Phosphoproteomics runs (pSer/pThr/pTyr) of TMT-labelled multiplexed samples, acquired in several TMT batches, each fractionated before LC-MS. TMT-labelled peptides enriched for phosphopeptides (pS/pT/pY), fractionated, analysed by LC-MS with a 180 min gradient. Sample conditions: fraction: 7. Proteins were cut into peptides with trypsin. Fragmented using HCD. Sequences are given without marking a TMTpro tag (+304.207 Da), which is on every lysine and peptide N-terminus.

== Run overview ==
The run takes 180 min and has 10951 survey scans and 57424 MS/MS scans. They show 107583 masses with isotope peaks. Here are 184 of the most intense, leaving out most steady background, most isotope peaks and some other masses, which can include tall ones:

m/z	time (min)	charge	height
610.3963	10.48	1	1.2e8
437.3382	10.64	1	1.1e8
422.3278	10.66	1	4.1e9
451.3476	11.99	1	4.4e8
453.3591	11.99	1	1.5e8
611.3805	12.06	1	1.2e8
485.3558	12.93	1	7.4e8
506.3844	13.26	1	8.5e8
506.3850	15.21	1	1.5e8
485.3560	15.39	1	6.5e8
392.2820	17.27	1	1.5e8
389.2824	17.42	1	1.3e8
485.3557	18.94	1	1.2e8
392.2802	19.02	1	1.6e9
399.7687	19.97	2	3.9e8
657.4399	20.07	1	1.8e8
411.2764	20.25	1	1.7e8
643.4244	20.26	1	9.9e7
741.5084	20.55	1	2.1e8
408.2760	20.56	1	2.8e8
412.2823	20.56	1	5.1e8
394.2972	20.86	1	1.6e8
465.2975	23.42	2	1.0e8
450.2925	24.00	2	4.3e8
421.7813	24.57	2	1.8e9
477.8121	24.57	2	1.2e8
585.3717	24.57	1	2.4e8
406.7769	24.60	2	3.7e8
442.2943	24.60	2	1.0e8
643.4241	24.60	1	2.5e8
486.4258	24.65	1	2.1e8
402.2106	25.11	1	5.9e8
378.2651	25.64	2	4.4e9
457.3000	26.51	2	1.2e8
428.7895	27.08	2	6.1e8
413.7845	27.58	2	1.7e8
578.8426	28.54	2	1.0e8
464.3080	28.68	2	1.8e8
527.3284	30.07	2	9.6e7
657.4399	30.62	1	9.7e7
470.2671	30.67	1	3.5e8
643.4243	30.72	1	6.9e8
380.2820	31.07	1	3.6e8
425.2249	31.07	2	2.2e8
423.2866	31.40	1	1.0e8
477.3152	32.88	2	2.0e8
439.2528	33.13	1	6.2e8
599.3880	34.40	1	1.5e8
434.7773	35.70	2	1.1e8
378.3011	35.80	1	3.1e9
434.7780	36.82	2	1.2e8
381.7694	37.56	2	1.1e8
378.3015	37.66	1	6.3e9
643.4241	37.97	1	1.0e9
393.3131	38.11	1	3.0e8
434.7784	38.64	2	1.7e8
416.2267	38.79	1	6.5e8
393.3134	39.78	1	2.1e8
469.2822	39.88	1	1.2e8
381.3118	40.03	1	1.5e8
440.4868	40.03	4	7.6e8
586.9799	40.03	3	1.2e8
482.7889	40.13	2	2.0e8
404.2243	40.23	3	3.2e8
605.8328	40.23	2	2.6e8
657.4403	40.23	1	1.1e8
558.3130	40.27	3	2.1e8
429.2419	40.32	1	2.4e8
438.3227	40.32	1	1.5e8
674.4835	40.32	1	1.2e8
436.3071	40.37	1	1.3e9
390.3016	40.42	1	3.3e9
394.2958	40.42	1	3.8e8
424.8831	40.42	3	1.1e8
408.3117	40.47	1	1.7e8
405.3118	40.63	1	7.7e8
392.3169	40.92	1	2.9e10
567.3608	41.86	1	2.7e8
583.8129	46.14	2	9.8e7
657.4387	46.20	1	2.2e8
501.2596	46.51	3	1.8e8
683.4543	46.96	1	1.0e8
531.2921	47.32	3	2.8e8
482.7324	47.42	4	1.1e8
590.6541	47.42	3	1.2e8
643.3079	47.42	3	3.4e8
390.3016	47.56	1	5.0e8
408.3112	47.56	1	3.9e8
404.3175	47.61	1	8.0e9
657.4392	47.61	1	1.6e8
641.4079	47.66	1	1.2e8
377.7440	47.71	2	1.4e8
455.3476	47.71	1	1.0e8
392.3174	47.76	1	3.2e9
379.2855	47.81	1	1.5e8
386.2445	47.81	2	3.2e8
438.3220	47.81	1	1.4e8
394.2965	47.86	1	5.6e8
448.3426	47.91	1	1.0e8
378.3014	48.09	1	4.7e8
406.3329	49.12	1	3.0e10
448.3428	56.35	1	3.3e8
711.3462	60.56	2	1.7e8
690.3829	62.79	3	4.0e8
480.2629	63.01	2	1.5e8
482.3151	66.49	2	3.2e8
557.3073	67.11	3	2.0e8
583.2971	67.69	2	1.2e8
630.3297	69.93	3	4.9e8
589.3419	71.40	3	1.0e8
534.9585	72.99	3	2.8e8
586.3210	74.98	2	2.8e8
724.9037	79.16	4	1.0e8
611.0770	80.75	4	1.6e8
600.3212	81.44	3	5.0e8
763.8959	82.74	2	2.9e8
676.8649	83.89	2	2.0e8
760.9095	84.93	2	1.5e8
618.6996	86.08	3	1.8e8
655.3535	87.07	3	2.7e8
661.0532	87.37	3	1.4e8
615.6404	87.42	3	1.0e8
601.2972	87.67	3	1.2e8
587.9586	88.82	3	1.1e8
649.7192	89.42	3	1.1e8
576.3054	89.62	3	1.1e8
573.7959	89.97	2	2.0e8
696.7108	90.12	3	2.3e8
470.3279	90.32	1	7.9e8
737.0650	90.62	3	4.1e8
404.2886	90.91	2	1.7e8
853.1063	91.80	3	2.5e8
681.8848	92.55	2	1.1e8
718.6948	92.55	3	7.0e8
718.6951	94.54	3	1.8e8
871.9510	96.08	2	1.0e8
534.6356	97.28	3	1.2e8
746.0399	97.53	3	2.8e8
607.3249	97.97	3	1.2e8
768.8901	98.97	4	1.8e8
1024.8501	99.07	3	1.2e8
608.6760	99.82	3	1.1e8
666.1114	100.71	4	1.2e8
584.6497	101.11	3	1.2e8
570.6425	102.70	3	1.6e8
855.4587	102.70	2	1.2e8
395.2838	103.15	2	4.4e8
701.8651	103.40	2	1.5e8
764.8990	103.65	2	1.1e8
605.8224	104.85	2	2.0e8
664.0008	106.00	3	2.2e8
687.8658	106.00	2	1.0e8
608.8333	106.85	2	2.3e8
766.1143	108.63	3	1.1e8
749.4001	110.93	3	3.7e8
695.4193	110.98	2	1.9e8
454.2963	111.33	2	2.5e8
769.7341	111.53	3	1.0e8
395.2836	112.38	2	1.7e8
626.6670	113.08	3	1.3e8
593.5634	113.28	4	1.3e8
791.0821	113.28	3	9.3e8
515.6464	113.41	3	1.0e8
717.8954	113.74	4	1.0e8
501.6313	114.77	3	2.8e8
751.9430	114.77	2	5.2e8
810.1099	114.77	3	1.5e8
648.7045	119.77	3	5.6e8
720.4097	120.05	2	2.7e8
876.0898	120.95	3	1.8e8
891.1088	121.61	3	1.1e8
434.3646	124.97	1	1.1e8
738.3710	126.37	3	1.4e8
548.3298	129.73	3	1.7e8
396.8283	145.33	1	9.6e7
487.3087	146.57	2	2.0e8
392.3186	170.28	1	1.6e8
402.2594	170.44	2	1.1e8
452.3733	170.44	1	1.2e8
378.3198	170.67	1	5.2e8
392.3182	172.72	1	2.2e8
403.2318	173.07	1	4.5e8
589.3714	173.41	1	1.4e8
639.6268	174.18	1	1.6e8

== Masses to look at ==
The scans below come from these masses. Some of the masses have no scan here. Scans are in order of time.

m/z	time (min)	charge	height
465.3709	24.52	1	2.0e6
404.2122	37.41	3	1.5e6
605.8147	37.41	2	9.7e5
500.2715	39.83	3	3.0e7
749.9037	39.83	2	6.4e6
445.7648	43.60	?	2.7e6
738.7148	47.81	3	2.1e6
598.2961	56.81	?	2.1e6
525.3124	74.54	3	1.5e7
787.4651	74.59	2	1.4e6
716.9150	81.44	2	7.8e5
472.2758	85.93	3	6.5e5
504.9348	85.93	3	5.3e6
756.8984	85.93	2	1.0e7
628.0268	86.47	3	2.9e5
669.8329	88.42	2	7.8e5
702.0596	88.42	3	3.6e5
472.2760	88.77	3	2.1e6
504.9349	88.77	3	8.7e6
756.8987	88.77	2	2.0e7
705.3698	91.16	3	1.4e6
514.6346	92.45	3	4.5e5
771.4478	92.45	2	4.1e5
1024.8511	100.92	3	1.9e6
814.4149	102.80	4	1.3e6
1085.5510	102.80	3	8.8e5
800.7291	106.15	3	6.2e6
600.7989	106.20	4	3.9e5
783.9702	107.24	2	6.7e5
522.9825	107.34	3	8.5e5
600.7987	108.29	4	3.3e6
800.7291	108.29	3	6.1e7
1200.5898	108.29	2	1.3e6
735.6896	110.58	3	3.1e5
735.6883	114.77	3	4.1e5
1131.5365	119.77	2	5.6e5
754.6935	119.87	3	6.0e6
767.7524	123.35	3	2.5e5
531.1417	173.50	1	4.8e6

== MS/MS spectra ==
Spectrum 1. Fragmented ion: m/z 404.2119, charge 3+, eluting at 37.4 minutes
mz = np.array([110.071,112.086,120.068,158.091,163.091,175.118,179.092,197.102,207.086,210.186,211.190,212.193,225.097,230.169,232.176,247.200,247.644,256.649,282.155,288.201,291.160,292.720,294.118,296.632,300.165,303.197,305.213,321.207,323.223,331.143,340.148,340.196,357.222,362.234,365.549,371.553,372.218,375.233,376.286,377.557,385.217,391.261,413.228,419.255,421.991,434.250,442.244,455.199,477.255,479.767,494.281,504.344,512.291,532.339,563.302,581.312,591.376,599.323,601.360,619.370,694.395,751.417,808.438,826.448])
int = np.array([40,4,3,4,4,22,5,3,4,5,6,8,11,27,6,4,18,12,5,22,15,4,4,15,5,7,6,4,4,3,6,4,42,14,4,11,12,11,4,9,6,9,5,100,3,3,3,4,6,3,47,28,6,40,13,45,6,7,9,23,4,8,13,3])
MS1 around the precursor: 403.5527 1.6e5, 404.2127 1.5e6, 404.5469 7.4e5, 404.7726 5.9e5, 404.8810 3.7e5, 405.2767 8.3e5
Candidates:
  GGLSHS[Phospho]LR	99%
What each peak is: 110.071 (immonium H), 112.086 (immonium R-NH3), 158.091 (y1-NH3+), 175.118 (y1+), 197.102 (int(SH-CO)), 207.086 (int(SH-H2O)), 225.097 (int(SH)), 247.644 (y4-H3PO4++), 288.201 (y2+), 291.160 (y5-H3PO4++), 296.632 (y4++), 305.213 (tag ion), 331.143 (y5-H2O++), 340.148 (y5++), 357.222 (y3-H3PO4+), 362.234 (b1+), 371.553 (p-H3PO4+++), 391.261 (a2+), 413.228 (b6-H3PO4++), 419.255 (b2+), 455.199 (y3+), 494.281 (y4-H3PO4+), 504.344 (a3+), 532.339 (b3+), 581.312 (y5-H3PO4+), 591.376 (a4+), 601.360 (b4-H2O+), 619.370 (b4+), 694.395 (y6-H3PO4+), 751.417 (y7-H3PO4+)

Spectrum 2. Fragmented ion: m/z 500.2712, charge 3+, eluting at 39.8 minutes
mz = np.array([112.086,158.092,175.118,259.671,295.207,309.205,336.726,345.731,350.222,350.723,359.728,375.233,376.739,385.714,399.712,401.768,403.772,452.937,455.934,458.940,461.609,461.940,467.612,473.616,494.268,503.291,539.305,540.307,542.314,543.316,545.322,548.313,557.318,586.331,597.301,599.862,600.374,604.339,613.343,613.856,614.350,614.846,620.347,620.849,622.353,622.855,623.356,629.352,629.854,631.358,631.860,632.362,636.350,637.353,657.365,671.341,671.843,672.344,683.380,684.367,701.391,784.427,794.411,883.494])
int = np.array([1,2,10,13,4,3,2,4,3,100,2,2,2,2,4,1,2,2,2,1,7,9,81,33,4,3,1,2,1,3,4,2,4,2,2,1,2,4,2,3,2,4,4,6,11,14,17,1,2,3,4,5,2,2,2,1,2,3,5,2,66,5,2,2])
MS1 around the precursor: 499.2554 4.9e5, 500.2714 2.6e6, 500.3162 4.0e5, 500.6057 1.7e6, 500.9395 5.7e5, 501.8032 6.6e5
Candidates:
  GRVT[Phospho]PTQSLR	99%
What each peak is: 112.086 (immonium R-NH3), 158.092 (y1-NH3+), 175.118 (y1+), 259.671 (b2++), 309.205 (b3++), 350.723 (b4-H3PO4++), 375.233 (y3+), 399.712 (b4++), 467.612 (p-H3PO4+++), 494.268 (p-H2O+++), 503.291 (y4+), 557.318 (b8-H3PO4++), 586.331 (y5-H2O+), 597.301 (b8-H2O++), 600.374 (b3-NH3+), 604.339 (y5+), 613.856 (b9-H3PO4++), 683.380 (y6-H2O+), 684.367 (y6-NH3+), 701.391 (y6+), 784.427 (y7-H3PO4+), 883.494 (y8-H3PO4+)

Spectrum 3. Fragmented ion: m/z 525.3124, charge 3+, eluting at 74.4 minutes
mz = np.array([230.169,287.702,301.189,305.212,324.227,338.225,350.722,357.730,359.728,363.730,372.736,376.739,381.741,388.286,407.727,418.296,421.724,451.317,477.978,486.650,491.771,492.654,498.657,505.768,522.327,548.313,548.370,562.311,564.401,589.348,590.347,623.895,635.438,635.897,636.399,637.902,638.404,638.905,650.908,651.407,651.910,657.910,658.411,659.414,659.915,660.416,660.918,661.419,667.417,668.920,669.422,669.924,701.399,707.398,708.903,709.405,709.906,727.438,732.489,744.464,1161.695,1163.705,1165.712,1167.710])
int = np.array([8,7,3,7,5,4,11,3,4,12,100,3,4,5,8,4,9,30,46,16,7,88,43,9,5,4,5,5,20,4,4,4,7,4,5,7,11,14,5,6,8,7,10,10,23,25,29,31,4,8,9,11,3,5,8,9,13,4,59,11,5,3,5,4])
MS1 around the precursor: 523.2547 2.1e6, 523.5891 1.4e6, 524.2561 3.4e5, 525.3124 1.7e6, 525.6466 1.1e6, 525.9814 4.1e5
Candidates:
  LRTS[Phospho]PALK	98%
What each peak is: 287.702 (b2++), 305.212 (tag ion), 338.225 (b3++), 372.736 (b4-H3PO4++), 418.296 (b1+), 421.724 (b4++), 451.317 (y1+), 492.654 (p-H3PO4+++), 505.768 (b6++), 562.311 (b7++), 564.401 (y2+), 635.438 (y3+), 658.411 (b3-NH3+), 732.489 (y4+), 744.464 (b4-H3PO4+)

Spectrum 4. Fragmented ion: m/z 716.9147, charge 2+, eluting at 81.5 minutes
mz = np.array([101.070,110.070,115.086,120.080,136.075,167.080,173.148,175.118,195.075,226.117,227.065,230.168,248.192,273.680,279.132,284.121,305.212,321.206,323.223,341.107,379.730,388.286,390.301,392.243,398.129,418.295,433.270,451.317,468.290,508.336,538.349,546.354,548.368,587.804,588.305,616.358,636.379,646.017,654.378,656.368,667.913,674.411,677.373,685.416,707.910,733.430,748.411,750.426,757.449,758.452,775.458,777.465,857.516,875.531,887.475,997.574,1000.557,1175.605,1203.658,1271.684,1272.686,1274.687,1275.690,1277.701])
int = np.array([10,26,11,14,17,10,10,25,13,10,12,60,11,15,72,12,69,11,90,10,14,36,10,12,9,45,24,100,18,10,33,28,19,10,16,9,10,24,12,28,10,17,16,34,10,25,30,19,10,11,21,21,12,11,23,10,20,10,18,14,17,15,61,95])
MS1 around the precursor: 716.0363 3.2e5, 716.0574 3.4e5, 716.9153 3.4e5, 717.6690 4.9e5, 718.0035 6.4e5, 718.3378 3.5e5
Candidates:
  QLSDSFK	80%
What each peak is: 101.070 (immonium Q), 120.080 (immonium F), 305.212 (tag ion), 433.270 (b1+), 451.317 (y1+), 546.354 (b2+), 616.358 (b3-NH3+), 685.416 (y3+), 707.910 (p-H2O++), 748.411 (b4+), 887.475 (y5+), 1000.557 (y6+)

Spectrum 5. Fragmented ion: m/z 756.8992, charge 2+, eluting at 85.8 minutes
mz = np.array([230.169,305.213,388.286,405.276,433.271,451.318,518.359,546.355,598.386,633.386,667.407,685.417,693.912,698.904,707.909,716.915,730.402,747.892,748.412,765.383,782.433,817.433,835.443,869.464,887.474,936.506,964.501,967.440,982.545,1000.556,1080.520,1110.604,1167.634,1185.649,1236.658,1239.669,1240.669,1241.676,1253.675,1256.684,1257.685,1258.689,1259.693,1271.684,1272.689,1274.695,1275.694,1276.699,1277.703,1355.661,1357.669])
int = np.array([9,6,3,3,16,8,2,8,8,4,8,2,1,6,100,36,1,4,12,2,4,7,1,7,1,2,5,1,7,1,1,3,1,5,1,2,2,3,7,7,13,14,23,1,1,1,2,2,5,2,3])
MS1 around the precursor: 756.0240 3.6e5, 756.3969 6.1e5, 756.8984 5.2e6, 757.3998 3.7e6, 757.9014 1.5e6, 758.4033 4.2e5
Candidates:
  QLSDS[Phospho]FK	99%
What each peak is: 305.213 (tag ion), 405.276 (a1+), 433.271 (b1+), 451.318 (y1+), 518.359 (a2+), 546.355 (b2+), 598.386 (y2+), 633.386 (b3+), 667.407 (y3-H3PO4+), 707.909 (p-H3PO4++), 730.402 (b4-H2O+), 747.892 (p-H2O++), 748.412 (b4+), 765.383 (y3+), 782.433 (y4-H3PO4+), 817.433 (b5-H3PO4+), 869.464 (y5-H3PO4+), 964.501 (b6-H3PO4+), 967.440 (y5+), 982.545 (y6-H3PO4+), 1080.520 (y6+)

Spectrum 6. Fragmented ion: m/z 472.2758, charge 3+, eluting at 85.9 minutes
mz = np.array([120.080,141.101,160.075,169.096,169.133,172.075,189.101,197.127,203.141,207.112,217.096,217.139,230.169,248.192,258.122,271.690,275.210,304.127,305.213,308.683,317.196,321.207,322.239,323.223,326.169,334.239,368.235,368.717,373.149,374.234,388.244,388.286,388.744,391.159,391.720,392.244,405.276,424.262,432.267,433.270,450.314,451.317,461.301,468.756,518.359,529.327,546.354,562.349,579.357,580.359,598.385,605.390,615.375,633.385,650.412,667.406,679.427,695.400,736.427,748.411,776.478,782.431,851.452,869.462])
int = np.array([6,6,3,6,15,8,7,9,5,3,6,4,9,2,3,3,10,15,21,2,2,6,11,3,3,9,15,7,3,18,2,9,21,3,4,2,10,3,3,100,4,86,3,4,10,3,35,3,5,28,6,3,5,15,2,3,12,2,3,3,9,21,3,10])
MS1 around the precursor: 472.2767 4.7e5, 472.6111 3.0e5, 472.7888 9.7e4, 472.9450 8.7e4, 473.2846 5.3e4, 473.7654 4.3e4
Relative to scan 5, this peptide measures about 97.98 Da lighter. Recurring here: that scan's b1+, b2+, b3+, b4+, y1+ and y2+. Moved by the same mass: that scan's y3+ to 667.406, y5+ to 869.462.
Candidates:
  QLSDS[Dehydrated]FK	90%
What each peak is: 120.080 (immonium F), 189.101 (int(S[Dehydrated]F-CO)), 217.096 (int(S[Dehydrated]F)), 305.213 (tag ion), 391.720 (y4++), 405.276 (a1+), 433.270 (b1+), 451.317 (y1+), 518.359 (a2+), 529.327 (b2-NH3+), 546.354 (b2+), 598.385 (y2+), 605.390 (a3+), 615.375 (b3-H2O+), 633.385 (b3+), 667.406 (y3+), 748.411 (b4+), 782.431 (y4+), 851.452 (y5-H2O+), 869.462 (y5+)

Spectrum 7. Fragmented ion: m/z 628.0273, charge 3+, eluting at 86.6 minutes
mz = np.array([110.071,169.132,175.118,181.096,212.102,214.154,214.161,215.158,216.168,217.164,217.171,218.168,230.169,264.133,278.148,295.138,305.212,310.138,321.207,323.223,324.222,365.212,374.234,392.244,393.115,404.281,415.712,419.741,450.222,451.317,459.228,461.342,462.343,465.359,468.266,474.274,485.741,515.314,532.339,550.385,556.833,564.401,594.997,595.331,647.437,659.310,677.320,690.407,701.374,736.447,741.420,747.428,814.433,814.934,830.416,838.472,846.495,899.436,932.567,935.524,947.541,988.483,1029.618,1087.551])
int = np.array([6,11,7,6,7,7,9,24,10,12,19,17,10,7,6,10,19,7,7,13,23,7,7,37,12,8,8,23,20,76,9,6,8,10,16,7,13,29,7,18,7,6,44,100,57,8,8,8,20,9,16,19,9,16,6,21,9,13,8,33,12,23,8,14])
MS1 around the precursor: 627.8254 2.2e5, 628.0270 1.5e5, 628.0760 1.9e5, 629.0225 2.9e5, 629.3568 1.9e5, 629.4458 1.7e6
Candidates:
  VQGTGVTPPPTPLGTR	99%
What each peak is: 175.118 (y1+), 305.212 (tag ion), 404.281 (b1+), 419.741 (y8++), 468.266 (y9++), 515.314 (b2-NH3+), 532.339 (b2+), 690.407 (b4+), 741.420 (y7+), 747.428 (b5+), 838.472 (y8+), 846.495 (b6+), 935.524 (y9+), 947.541 (b7+)

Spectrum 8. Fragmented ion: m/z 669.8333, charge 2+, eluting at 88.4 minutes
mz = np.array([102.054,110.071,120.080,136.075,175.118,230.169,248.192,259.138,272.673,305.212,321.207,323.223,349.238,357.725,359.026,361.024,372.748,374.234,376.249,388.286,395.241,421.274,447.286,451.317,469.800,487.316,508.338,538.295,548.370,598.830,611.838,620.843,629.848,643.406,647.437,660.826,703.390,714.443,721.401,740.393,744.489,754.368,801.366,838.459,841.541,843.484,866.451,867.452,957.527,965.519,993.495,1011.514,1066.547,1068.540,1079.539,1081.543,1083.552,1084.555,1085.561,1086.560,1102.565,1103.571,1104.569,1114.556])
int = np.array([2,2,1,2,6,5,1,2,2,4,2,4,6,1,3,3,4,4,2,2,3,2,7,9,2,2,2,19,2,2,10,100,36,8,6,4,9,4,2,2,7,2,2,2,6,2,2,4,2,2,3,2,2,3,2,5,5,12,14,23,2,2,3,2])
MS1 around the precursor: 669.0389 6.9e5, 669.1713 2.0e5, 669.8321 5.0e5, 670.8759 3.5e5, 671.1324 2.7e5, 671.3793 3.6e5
Candidates:
  S[Phospho]LTDYVTR	99%
What each peak is: 136.075 (immonium Y), 175.118 (y1+), 259.138 (y2-NH3+), 305.212 (tag ion), 487.316 (b2-H3PO4+), 538.295 (y4+), 620.843 (p-H3PO4++), 660.826 (p-H2O++), 703.390 (b4-H3PO4+), 754.368 (y6+), 801.366 (b4+), 866.451 (b5-H3PO4+), 867.452 (y7+), 965.519 (b6-H3PO4+)

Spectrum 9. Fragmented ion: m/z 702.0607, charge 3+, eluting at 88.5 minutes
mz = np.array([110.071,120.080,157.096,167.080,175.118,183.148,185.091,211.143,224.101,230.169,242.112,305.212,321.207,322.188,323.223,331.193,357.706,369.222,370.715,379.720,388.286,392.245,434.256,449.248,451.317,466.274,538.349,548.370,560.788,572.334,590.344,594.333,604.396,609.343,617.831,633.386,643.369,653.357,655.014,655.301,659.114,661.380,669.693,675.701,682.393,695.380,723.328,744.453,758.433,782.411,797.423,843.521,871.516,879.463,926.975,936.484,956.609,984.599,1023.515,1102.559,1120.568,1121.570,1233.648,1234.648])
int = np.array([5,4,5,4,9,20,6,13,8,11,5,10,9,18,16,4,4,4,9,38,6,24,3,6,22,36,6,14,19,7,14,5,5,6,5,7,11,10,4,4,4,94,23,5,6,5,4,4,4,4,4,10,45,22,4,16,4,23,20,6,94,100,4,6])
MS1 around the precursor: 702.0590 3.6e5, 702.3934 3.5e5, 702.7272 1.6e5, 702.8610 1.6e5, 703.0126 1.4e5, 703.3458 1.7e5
Candidates:
  SPTAPILPSGPSTQPPPR	99%
What each peak is: 157.096 (int(PS-CO)), 167.080 (int(PS-H2O)), 175.118 (y1+), 183.148 (int(PI-CO)), 185.091 (int(PS)), 211.143 (int(PI)), 224.101 (int(PSG-H2O)), 242.112 (int(PSG)), 305.212 (tag ion), 369.222 (y3+), 392.245 (b1+), 449.248 (y4-NH3+), 466.274 (y4+), 560.788 (y11++), 572.334 (b3-H2O+), 590.344 (b3+), 594.333 (y5+), 633.386 (a4+), 643.369 (b4-H2O+), 661.380 (b4+), 695.380 (y6+), 758.433 (b5+), 782.411 (y7+), 843.521 (a6+), 871.516 (b6+), 879.463 (y8+), 936.484 (y9+), 956.609 (a7+), 984.599 (b7+), 1023.515 (y10+), 1102.559 (y11-H2O+), 1120.568 (y11+), 1121.570 (y11+ isotope), 1233.648 (y12+), 1234.648 (y12+ isotope)

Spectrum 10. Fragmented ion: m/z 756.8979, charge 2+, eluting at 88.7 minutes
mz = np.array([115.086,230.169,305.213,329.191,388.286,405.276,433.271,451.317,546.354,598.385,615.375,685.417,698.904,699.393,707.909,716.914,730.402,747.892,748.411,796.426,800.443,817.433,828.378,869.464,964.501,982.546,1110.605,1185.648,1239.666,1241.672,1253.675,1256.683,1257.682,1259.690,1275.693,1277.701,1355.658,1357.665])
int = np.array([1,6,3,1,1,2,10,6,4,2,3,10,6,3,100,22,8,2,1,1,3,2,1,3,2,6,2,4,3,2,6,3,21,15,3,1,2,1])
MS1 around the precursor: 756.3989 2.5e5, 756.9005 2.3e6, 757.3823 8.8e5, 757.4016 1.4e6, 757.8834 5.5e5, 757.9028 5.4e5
Same precursor as scan 5, but 3 min later. A modification may sit on another residue here, which would move the fragments between the two sites. Shared peaks include that scan's b1+, b2+, y1+ and y2+.
Candidates:
  QLS[Phospho]DSFK	99%
What each peak is: 305.213 (tag ion), 405.276 (a1+), 433.271 (b1+), 451.317 (y1+), 546.354 (b2+), 598.385 (y2+), 615.375 (b3-H3PO4+), 685.417 (y3+), 707.909 (p-H3PO4++), 730.402 (b4-H3PO4+), 747.892 (p-H2O++), 800.443 (y4+), 817.433 (b5-H3PO4+), 828.378 (b4+), 869.464 (y5-H3PO4+), 964.501 (b6-H3PO4+), 982.546 (y6-H3PO4+)

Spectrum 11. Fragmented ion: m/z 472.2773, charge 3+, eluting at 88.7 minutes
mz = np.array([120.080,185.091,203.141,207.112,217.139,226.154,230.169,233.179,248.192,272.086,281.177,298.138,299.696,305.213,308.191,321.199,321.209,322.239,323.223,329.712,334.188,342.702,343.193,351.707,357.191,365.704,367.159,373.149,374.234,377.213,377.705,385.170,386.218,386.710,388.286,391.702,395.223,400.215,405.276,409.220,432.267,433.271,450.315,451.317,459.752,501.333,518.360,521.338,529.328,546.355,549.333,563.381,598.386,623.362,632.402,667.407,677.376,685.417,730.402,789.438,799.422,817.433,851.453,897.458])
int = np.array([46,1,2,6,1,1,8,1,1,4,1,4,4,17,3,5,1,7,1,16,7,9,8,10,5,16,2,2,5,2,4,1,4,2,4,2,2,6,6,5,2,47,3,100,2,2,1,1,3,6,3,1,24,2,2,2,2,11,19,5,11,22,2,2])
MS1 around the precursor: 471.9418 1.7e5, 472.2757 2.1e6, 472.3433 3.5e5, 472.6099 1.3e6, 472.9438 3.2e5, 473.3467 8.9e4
Same precursor as scan 6, but 3 min later. A modification may sit on another residue here, which would move the fragments between the two sites. Shared peaks include scan 6's b1+, b2+, y1+ and y2+.
Candidates:
  QLS[Dehydrated]DSFK	85%
What each peak is: 120.080 (immonium F), 272.086 (int(S[Dehydrated]DS)), 298.138 (int(LS[Dehydrated]D)), 299.696 (y2++), 305.213 (tag ion), 385.170 (int(LS[Dehydrated]DS)), 405.276 (a1+), 433.271 (b1+), 451.317 (y1+), 518.360 (a2+), 529.328 (b2-NH3+), 546.355 (b2+), 598.386 (y2+), 667.407 (y3-H2O+), 685.417 (y3+), 730.402 (b4+), 789.438 (a5+), 799.422 (b5-H2O+), 817.433 (b5+), 851.453 (y5-H2O+)

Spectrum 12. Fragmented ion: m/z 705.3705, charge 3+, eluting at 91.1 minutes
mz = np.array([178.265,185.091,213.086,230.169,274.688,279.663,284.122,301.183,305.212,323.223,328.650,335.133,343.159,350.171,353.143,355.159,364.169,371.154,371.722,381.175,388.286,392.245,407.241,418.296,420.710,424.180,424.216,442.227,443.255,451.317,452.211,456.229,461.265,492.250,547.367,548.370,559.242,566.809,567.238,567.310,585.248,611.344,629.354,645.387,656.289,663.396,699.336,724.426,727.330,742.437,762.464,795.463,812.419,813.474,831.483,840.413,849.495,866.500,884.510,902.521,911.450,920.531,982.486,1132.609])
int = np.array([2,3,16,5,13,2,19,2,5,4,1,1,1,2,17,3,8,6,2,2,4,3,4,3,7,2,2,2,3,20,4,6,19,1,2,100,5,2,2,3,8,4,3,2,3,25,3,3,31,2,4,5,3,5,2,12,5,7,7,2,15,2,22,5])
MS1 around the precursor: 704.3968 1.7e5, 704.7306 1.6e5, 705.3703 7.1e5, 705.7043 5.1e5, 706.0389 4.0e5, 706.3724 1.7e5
Candidates:
  SS[Phospho]PALAAPDASVDPK	98%
What each peak is: 185.091 (int(PD-CO)), 213.086 (int(PD)), 274.688 (y2++), 284.122 (int(APD)), 305.212 (tag ion), 355.159 (int(AAPD)), 371.154 (int(PDAS)), 392.245 (b1+), 451.317 (y1+), 461.265 (b2-H3PO4+), 548.370 (y2+), 559.242 (b2+), 566.809 (y8++), 567.310 (y8++ isotope), 585.248 (int(PDASVD)), 629.354 (b4-H3PO4+), 645.387 (y3-H2O+), 656.289 (b3+), 663.396 (y3+), 699.336 (a4+), 727.330 (b4+), 742.437 (b5-H3PO4+), 762.464 (y4+), 812.419 (a5+), 813.474 (b6-H3PO4+), 831.483 (y5-H2O+), 840.413 (b5+), 849.495 (y5+), 884.510 (b7-H3PO4+), 902.521 (y6-H2O+), 911.450 (b6+), 920.531 (y6+), 982.486 (b7+), 1132.609 (y8+)

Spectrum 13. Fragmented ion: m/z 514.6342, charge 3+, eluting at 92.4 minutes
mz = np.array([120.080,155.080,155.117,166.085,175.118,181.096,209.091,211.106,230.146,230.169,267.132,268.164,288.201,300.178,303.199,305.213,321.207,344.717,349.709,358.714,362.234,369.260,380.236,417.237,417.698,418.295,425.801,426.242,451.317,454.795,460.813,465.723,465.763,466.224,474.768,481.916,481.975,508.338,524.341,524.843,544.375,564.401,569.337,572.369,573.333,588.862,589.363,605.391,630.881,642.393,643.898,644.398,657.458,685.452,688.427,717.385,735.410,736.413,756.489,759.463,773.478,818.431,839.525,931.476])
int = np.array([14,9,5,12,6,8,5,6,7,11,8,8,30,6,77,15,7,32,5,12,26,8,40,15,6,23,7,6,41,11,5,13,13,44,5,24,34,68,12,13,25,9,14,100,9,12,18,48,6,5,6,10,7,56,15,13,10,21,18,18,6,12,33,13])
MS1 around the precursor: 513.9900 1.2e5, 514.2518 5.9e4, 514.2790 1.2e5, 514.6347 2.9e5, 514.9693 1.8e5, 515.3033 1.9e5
Candidates:
  GPILAT[Phospho]PGK	99%
What each peak is: 155.080 (int(PG)), 303.199 (y3++), 305.213 (tag ion), 344.717 (y4-H3PO4++), 362.234 (b1+), 380.236 (y5-H3PO4++), 451.317 (y1+), 481.975 (p-H3PO4+++), 508.338 (y2+), 544.375 (a3+), 572.369 (b3+), 605.391 (y3+), 657.458 (a4+), 685.452 (b4+), 688.427 (y4-H3PO4+), 756.489 (b5+), 759.463 (y5-H3PO4+), 839.525 (b6-H3PO4+)

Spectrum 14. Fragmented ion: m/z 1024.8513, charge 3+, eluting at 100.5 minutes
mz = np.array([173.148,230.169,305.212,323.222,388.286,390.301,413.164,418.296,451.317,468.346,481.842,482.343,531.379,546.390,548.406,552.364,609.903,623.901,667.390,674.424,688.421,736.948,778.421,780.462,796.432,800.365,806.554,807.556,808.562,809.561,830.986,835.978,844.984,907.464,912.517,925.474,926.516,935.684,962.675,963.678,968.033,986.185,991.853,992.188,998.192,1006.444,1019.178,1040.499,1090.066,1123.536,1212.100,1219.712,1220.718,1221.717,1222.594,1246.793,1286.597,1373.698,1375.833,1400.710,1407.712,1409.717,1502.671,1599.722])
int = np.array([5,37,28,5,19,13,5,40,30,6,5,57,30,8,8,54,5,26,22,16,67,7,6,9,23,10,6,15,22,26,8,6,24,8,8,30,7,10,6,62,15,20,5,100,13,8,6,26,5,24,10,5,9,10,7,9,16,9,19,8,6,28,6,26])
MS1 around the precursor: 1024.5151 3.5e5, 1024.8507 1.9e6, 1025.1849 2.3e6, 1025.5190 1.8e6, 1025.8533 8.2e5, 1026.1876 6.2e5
Candidates:
  LLKPGEEPSEYT[Phospho]DEEDTK	99%
What each peak is: 305.212 (tag ion), 390.301 (a1+), 413.164 (int(PGEE)), 418.296 (b1+), 451.317 (y1+), 482.343 (b3++), 531.379 (b2+), 546.390 (int(LK)), 552.364 (y2+), 623.901 (b6++), 667.390 (y3+), 688.421 (b7++), 736.948 (b8++), 778.421 (y4-H2O+), 780.462 (b9++), 796.432 (y4+), 800.365 (y11-H3PO4++), 835.978 (b10-H2O++), 844.984 (b10++), 907.464 (y5-H2O+), 925.474 (y5+), 926.516 (b11++), 935.684 (a3+), 963.678 (b3+), 968.033 (b12-H3PO4++), 992.188 (p-H3PO4+++), 1006.444 (y15-H3PO4++), 1019.178 (p-NH3+++), 1040.499 (y6+), 1090.066 (b14-H3PO4++), 1123.536 (y7-H3PO4+), 1212.100 (b16-H3PO4++), 1222.594 (y16-H3PO4++), 1246.793 (b6+), 1286.597 (y8-H3PO4+), 1375.833 (b7+), 1502.671 (y10-H3PO4+), 1599.722 (y11-H3PO4+)

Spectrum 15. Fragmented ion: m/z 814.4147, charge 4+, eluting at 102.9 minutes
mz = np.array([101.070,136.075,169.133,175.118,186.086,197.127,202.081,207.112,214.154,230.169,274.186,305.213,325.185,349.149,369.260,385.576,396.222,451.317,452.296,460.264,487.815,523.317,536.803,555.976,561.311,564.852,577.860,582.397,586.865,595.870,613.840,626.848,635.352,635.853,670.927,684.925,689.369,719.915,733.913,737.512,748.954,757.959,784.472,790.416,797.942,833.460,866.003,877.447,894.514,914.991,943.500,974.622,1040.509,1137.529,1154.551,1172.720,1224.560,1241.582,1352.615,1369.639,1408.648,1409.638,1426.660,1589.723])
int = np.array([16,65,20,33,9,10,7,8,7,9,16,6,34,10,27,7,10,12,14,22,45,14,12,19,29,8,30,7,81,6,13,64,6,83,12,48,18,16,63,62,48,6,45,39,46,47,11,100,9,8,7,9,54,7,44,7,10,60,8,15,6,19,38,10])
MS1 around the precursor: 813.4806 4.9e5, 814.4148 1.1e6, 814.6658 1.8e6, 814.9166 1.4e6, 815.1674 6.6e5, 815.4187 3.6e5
Candidates:
  KPS[Phospho]APTPVQAYGQSNYSTQTWVR	98%
What each peak is: 101.070 (immonium Q), 136.075 (immonium Y), 169.133 (int(PV-CO)), 175.118 (y1+), 186.086 (int(GQ)), 197.127 (int(PV)), 202.081 (int(SN)), 274.186 (y2+), 305.213 (tag ion), 325.185 (int(PVQ)), 349.149 (int(YGQ)), 369.260 (b1++), 396.222 (int(PVQA)), 452.296 (b3-H3PO4++), 460.264 (y3+), 487.815 (b4-H3PO4++), 536.803 (b4++), 561.311 (y4+), 586.865 (b6-H3PO4++), 626.848 (b6-H2O++), 635.853 (b6++), 684.925 (b8-H3PO4++), 689.369 (y5+), 733.913 (b8++), 737.512 (b1+), 748.954 (b9-H3PO4++), 784.472 (b10-H3PO4++), 790.416 (y6+), 797.942 (b9++), 833.460 (b10++), 866.003 (b11-H3PO4++), 877.447 (y7+), 894.514 (b12-H3PO4++), 914.991 (b11++), 943.500 (b12++), 974.622 (b4-H3PO4+), 1040.509 (y8+), 1137.529 (y9-NH3+), 1154.551 (y9+), 1172.720 (b6-H3PO4+), 1224.560 (y10-NH3+), 1241.582 (y10+), 1352.615 (y11-NH3+), 1369.639 (y11+), 1408.648 (y12-H2O+), 1409.638 (y12-NH3+), 1426.660 (y12+), 1589.723 (y13+)

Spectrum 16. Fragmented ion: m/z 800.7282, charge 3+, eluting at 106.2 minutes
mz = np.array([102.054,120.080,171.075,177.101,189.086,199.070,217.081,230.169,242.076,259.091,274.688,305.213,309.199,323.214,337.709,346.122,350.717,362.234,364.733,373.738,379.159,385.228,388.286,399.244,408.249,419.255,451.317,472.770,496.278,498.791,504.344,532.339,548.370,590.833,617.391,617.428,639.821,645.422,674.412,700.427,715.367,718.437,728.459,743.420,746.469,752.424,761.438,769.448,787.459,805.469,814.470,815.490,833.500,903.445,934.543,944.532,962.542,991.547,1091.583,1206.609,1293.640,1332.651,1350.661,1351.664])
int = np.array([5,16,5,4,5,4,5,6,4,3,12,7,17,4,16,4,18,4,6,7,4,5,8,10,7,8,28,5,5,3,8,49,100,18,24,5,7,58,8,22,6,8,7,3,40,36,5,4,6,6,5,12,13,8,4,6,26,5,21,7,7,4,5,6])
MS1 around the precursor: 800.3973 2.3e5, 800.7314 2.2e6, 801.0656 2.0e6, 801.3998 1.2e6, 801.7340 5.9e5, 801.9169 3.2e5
Candidates:
  GGLLTSEEDSGFSTS[Phospho]PK	99%
What each peak is: 102.054 (immonium E), 120.080 (immonium F), 171.075 (int(TS-H2O)), 189.086 (int(TS)), 199.070 (int(SE-H2O)), 217.081 (int(SE)), 259.091 (int(EE)), 274.688 (y2++), 305.213 (tag ion), 309.199 (y3-H3PO4++), 346.122 (int(SEE)), 362.234 (b1+), 379.159 (int(SGFS)), 419.255 (b2+), 451.317 (y1+), 504.344 (a3+), 532.339 (b3+), 548.370 (y2+), 617.391 (y3-H3PO4+), 617.428 (a4+), 645.422 (b4+), 715.367 (y3+), 718.437 (y4-H3PO4+), 728.459 (b5-H2O+), 746.469 (b5+), 805.469 (y5-H3PO4+), 815.490 (b6-H2O+), 833.500 (b6+), 903.445 (y5+), 934.543 (a7+), 944.532 (b7-H2O+), 962.542 (b7+), 1091.583 (b8+), 1206.609 (b9+), 1293.640 (b10+), 1332.651 (b11-H2O+), 1350.661 (b11+), 1351.664 (b11+ isotope)

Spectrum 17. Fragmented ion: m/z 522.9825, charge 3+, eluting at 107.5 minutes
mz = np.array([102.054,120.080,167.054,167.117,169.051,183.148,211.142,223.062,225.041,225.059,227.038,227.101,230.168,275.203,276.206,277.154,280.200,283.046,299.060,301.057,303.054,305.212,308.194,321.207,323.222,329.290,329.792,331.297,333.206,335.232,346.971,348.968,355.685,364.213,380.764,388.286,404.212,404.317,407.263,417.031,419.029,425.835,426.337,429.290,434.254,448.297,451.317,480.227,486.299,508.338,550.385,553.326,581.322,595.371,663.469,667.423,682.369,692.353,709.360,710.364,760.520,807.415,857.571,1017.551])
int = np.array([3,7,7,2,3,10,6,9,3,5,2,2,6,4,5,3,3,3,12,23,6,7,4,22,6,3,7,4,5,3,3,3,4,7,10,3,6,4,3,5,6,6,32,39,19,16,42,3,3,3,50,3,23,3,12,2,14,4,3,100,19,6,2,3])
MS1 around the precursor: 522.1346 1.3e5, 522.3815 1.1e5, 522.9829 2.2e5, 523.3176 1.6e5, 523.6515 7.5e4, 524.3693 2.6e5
Candidates:
  EFEPPIVK	99%
What each peak is: 102.054 (immonium E), 120.080 (immonium F), 183.148 (int(PI-CO)), 211.142 (int(PI)), 227.101 (int(EP)), 305.212 (tag ion), 308.194 (int(PPI)), 380.764 (y4++), 407.263 (int(PPIV)), 429.290 (y5++), 434.254 (b1+), 451.317 (y1+), 550.385 (y2+), 553.326 (a2+), 581.322 (b2+), 663.469 (y3+), 682.369 (a3+), 692.353 (b3-H2O+), 710.364 (b3+), 760.520 (y4+), 807.415 (b4+), 857.571 (y5+), 1017.551 (b6+)

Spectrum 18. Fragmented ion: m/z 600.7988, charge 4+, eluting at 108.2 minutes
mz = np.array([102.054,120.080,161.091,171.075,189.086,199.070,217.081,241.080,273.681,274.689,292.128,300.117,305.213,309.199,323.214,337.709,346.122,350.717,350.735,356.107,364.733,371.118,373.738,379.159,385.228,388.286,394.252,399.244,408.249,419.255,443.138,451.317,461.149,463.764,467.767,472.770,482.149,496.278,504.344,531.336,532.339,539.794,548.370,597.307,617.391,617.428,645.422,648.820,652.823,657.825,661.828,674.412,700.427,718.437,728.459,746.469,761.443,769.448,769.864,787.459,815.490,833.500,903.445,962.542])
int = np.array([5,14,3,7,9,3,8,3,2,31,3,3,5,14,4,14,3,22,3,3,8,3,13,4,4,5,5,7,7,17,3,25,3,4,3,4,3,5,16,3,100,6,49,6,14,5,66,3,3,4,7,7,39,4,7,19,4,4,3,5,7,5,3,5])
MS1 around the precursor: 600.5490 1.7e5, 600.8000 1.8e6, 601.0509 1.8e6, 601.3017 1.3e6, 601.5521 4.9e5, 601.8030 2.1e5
The same neutral mass as scan 16, in a different charge state, but 2 min later. Shared peaks include scan 16's b4+, b5+, b6+, b7+, y1+, y2+, y2++ and y5+.
Candidates:
  GGLLTSEEDSGFSTS[Phospho]PK	98%
What each peak is: 102.054 (immonium E), 120.080 (immonium F), 161.091 (int(TS-CO)), 171.075 (int(TS-H2O)), 189.086 (int(TS)), 199.070 (int(SE-H2O)), 217.081 (int(SE)), 274.689 (y2++), 292.128 (int(SGF)), 305.213 (tag ion), 309.199 (y3-H3PO4++), 346.122 (int(SEE)), 379.159 (int(SGFS)), 419.255 (b2+), 451.317 (y1+), 461.149 (int(SEED)), 504.344 (a3+), 532.339 (b3+), 548.370 (y2+), 617.391 (y3-H3PO4+), 617.428 (a4+), 645.422 (b4+), 718.437 (y4-H3PO4+), 728.459 (b5-H2O+), 746.469 (b5+), 815.490 (b6-H2O+), 833.500 (b6+), 903.445 (y5+), 962.542 (b7+)

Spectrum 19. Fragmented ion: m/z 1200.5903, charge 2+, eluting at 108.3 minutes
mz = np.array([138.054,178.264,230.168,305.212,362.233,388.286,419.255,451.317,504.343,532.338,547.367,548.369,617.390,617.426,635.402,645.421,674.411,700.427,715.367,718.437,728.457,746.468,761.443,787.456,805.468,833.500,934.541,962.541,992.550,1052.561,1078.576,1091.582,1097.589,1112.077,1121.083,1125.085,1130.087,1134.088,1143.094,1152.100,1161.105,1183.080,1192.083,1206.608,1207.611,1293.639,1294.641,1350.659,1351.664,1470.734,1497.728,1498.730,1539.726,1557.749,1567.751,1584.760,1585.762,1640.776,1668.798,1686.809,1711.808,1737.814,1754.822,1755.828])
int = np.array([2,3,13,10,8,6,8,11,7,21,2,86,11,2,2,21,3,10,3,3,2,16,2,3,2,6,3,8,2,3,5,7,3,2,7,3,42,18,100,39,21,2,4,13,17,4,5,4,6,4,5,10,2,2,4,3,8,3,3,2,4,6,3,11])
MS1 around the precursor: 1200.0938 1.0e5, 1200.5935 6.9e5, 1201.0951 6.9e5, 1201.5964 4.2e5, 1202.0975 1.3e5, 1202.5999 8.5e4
Same neutral mass as scan 18, at another charge and at about the same time. Shared peaks include that scan's b2+, b3+, b4+, b5+, b6+, b7+, y1+ and y2+.
Candidates:
  GGLLTSEEDSGFSTS[Phospho]PK	95%
What each peak is: 305.212 (tag ion), 362.233 (b1+), 419.255 (b2+), 451.317 (y1+), 504.343 (a3+), 532.338 (b3+), 548.369 (y2+), 617.390 (y3-H3PO4+), 617.426 (a4+), 645.421 (b4+), 715.367 (y3+), 718.437 (y4-H3PO4+), 728.457 (b5-H2O+), 746.468 (b5+), 805.468 (y5-H3PO4+), 833.500 (b6+), 934.541 (a7+), 962.541 (b7+), 1091.582 (b8+), 1192.083 (p-NH3++), 1206.608 (b9+), 1207.611 (b9+ isotope), 1293.639 (b10+), 1294.641 (b10+ isotope), 1350.659 (b11+), 1351.664 (b11+ isotope), 1497.728 (b12+), 1584.760 (b13+), 1754.822 (b15-H3PO4+)

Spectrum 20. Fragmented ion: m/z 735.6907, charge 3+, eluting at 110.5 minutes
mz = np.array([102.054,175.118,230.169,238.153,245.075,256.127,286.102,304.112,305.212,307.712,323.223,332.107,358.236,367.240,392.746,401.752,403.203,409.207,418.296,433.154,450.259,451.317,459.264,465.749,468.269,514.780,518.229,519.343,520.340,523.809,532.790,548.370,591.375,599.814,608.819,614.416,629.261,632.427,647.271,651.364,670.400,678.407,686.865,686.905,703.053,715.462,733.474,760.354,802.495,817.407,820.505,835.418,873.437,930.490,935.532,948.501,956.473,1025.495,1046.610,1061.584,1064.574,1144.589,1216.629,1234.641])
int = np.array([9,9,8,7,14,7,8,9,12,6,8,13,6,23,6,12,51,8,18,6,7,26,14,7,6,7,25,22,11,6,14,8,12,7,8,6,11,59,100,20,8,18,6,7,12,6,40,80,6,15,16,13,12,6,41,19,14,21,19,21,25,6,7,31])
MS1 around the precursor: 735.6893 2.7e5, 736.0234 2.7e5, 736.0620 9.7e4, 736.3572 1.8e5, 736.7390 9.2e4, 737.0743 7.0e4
Candidates:
  LTLTSDEST[Phospho]LIEDGNGR	85%
  LTLTSDES[Phospho]TLIEDGNGR	10%
These differ only in where the modification sits.
What each peak is (top candidate): 102.054 (immonium E), 175.118 (y1+), 245.075 (int(DE)), 286.102 (int(TSD-H2O)), 304.112 (int(TSD)), 305.212 (tag ion), 332.107 (int(SDE)), 403.203 (y4+), 418.296 (b1+), 433.154 (int(TSDE)), 518.229 (y5+), 519.343 (b2+), 614.416 (b3-H2O+), 629.261 (y6-H2O+), 632.427 (b3+), 647.271 (y6+), 715.462 (b4-H2O+), 733.474 (b4+), 760.354 (y7+), 802.495 (b5-H2O+), 820.505 (b5+), 873.437 (y8+), 935.532 (b6+), 956.473 (y9-H3PO4+), 1064.574 (b7+), 1234.641 (b9-H3PO4+)

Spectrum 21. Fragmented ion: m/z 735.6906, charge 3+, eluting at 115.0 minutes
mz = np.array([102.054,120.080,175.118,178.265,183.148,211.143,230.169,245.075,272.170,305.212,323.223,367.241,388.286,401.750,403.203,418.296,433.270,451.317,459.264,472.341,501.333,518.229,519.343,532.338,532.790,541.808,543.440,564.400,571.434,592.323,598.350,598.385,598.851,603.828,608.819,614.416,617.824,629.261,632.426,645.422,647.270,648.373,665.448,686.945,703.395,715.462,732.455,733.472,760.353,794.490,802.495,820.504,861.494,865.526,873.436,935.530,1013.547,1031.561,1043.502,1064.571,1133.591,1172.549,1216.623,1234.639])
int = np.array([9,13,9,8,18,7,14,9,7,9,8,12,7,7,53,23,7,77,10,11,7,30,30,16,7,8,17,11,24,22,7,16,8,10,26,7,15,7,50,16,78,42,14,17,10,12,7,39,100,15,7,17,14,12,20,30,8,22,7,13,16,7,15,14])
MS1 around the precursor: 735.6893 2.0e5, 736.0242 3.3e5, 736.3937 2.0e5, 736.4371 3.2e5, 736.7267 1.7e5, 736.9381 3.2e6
The same precursor as scan 20, but 4 min later. A modification may sit on another residue here, which would move the fragments between the two sites. Recurring here: that scan's b6+, b7+, y1+, y4+, y5+, y6+, y7+ and y8+.
Candidates:
  LTLTSDES[Phospho]TLIEDGNGR	70%
  LTLTSDEST[Phospho]LIEDGNGR	25%
These differ only in where the modification sits.
What each peak is (top candidate): 102.054 (immonium E), 175.118 (y1+), 245.075 (int(DE)), 305.212 (tag ion), 403.203 (y4+), 418.296 (b1+), 501.333 (b2-H2O+), 518.229 (y5+), 519.343 (b2+), 614.416 (b3-H2O+), 629.261 (y6-H2O+), 632.426 (b3+), 647.270 (y6+), 715.462 (b4-H2O+), 733.472 (b4+), 760.353 (y7+), 802.495 (b5-H2O+), 820.504 (b5+), 873.436 (y8+), 935.530 (b6+), 1043.502 (y10-H3PO4+), 1064.571 (b7+), 1133.591 (b8-H3PO4+), 1172.549 (y11-H3PO4+), 1234.639 (b9-H3PO4+)

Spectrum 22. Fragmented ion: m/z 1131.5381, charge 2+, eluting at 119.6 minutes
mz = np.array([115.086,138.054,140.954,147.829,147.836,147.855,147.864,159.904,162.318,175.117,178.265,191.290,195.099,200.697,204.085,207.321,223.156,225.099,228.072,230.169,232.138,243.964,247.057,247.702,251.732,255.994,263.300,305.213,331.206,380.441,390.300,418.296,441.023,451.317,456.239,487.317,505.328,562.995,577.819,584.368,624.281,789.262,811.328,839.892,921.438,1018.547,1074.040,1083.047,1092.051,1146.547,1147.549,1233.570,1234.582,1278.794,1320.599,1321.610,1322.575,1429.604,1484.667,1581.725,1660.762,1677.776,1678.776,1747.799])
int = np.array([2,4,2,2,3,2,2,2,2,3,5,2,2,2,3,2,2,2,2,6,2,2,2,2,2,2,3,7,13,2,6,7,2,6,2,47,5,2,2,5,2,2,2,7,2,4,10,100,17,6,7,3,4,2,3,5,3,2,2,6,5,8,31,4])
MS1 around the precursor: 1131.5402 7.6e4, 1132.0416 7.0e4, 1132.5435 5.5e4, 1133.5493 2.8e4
Candidates:
  LS[Phospho]PPYSSPQEFAQDVGR	99%
What each peak is: 175.117 (y1+), 232.138 (y2+), 305.213 (tag ion), 331.206 (y3+), 390.300 (a1+), 418.296 (b1+), 487.317 (b2-H3PO4+), 584.368 (b3-H3PO4+), 921.438 (y8+), 1018.547 (b7-H3PO4+), 1146.547 (y10+), 1147.549 (y10+ isotope), 1233.570 (y11+), 1234.582 (y11+ isotope), 1320.599 (y12+), 1660.762 (y15-NH3+), 1677.776 (y15+)

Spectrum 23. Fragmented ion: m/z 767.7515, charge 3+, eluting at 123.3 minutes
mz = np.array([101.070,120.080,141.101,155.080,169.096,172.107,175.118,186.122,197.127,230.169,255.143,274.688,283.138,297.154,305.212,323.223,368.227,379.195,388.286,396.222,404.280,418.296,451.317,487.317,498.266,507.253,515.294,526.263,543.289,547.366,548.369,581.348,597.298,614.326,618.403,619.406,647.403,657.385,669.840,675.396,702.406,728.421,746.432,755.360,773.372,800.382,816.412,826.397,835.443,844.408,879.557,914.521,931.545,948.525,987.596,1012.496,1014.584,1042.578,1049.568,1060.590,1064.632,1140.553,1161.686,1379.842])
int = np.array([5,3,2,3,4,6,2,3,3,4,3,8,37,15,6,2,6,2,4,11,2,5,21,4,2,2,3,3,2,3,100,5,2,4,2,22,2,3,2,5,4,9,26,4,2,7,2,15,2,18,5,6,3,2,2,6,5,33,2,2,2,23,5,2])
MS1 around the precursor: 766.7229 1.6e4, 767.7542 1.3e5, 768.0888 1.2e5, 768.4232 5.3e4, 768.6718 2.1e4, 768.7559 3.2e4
Candidates:
  LS[Phospho]STAPAQPGQLFAPK	80%
  LSS[Phospho]TAPAQPGQLFAPK	20%
These differ only in where the modification sits.
What each peak is (top candidate): 101.070 (immonium Q), 120.080 (immonium F), 141.101 (int(AP-CO)), 155.080 (int(PG)), 169.096 (int(AP)), 274.688 (y2++), 283.138 (int(QPG)), 297.154 (int(PAQ)), 305.212 (tag ion), 396.222 (int(PGQL)), 418.296 (b1+), 451.317 (y1+), 487.317 (b2-H3PO4+), 543.289 (int(PGQLF)), 548.369 (y2+), 581.348 (y8++), 614.326 (int(PGQLFA)), 619.406 (y3+), 675.396 (b4-H3PO4+), 746.432 (b5-H3PO4+), 755.360 (b4-H2O+), 773.372 (b4+), 816.412 (a5+), 826.397 (b5-H2O+), 844.408 (b5+), 879.557 (y5+), 914.521 (b7-H3PO4+), 1012.496 (b7+), 1042.578 (b8-H3PO4+), 1064.632 (y7+), 1140.553 (b8+), 1161.686 (y8+)

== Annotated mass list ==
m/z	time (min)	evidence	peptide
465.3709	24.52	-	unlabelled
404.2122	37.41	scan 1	GGLSHS[Phospho]LR
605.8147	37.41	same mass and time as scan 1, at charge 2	GGLSHS[Phospho]LR
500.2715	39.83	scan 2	GRVT[Phospho]PTQSLR
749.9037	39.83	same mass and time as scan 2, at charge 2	GRVT[Phospho]PTQSLR
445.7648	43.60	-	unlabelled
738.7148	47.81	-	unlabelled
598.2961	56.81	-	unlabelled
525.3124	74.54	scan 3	LRTS[Phospho]PALK
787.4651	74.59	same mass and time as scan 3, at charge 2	LRTS[Phospho]PALK
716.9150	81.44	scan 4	QLSDSFK (uncertain)
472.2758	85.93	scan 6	QLSDS[Dehydrated]FK
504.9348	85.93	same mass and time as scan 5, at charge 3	QLSDS[Phospho]FK
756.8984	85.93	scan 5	QLSDS[Phospho]FK
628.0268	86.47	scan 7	VQGTGVTPPPTPLGTR
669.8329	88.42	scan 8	S[Phospho]LTDYVTR
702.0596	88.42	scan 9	SPTAPILPSGPSTQPPPR
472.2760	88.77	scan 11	QLS[Dehydrated]DSFK
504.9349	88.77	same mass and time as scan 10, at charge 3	QLS[Phospho]DSFK
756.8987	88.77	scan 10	QLS[Phospho]DSFK
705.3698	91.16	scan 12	SS[Phospho]PALAAPDASVDPK
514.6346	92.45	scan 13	GPILAT[Phospho]PGK
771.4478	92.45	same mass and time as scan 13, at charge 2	GPILAT[Phospho]PGK
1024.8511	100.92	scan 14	LLKPGEEPSEYT[Phospho]DEEDTK
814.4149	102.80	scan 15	KPS[Phospho]APTPVQAYGQSNYSTQTWVR
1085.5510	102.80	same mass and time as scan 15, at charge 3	KPS[Phospho]APTPVQAYGQSNYSTQTWVR
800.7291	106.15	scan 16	GGLLTSEEDSGFSTS[Phospho]PK
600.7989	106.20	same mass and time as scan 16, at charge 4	GGLLTSEEDSGFSTS[Phospho]PK
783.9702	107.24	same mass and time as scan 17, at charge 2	EFEPPIVK
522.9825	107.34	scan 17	EFEPPIVK
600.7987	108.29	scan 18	GGLLTSEEDSGFSTS[Phospho]PK
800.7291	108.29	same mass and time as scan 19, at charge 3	GGLLTSEEDSGFSTS[Phospho]PK
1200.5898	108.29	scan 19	GGLLTSEEDSGFSTS[Phospho]PK
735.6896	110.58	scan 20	LTLTSDEST[Phospho]LIEDGNGR (site uncertain)
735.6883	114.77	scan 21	LTLTSDES[Phospho]TLIEDGNGR (site uncertain)
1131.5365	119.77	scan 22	LS[Phospho]PPYSSPQEFAQDVGR
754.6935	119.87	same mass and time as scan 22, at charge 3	LS[Phospho]PPYSSPQEFAQDVGR
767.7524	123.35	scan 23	LS[Phospho]STAPAQPGQLFAPK (site uncertain)
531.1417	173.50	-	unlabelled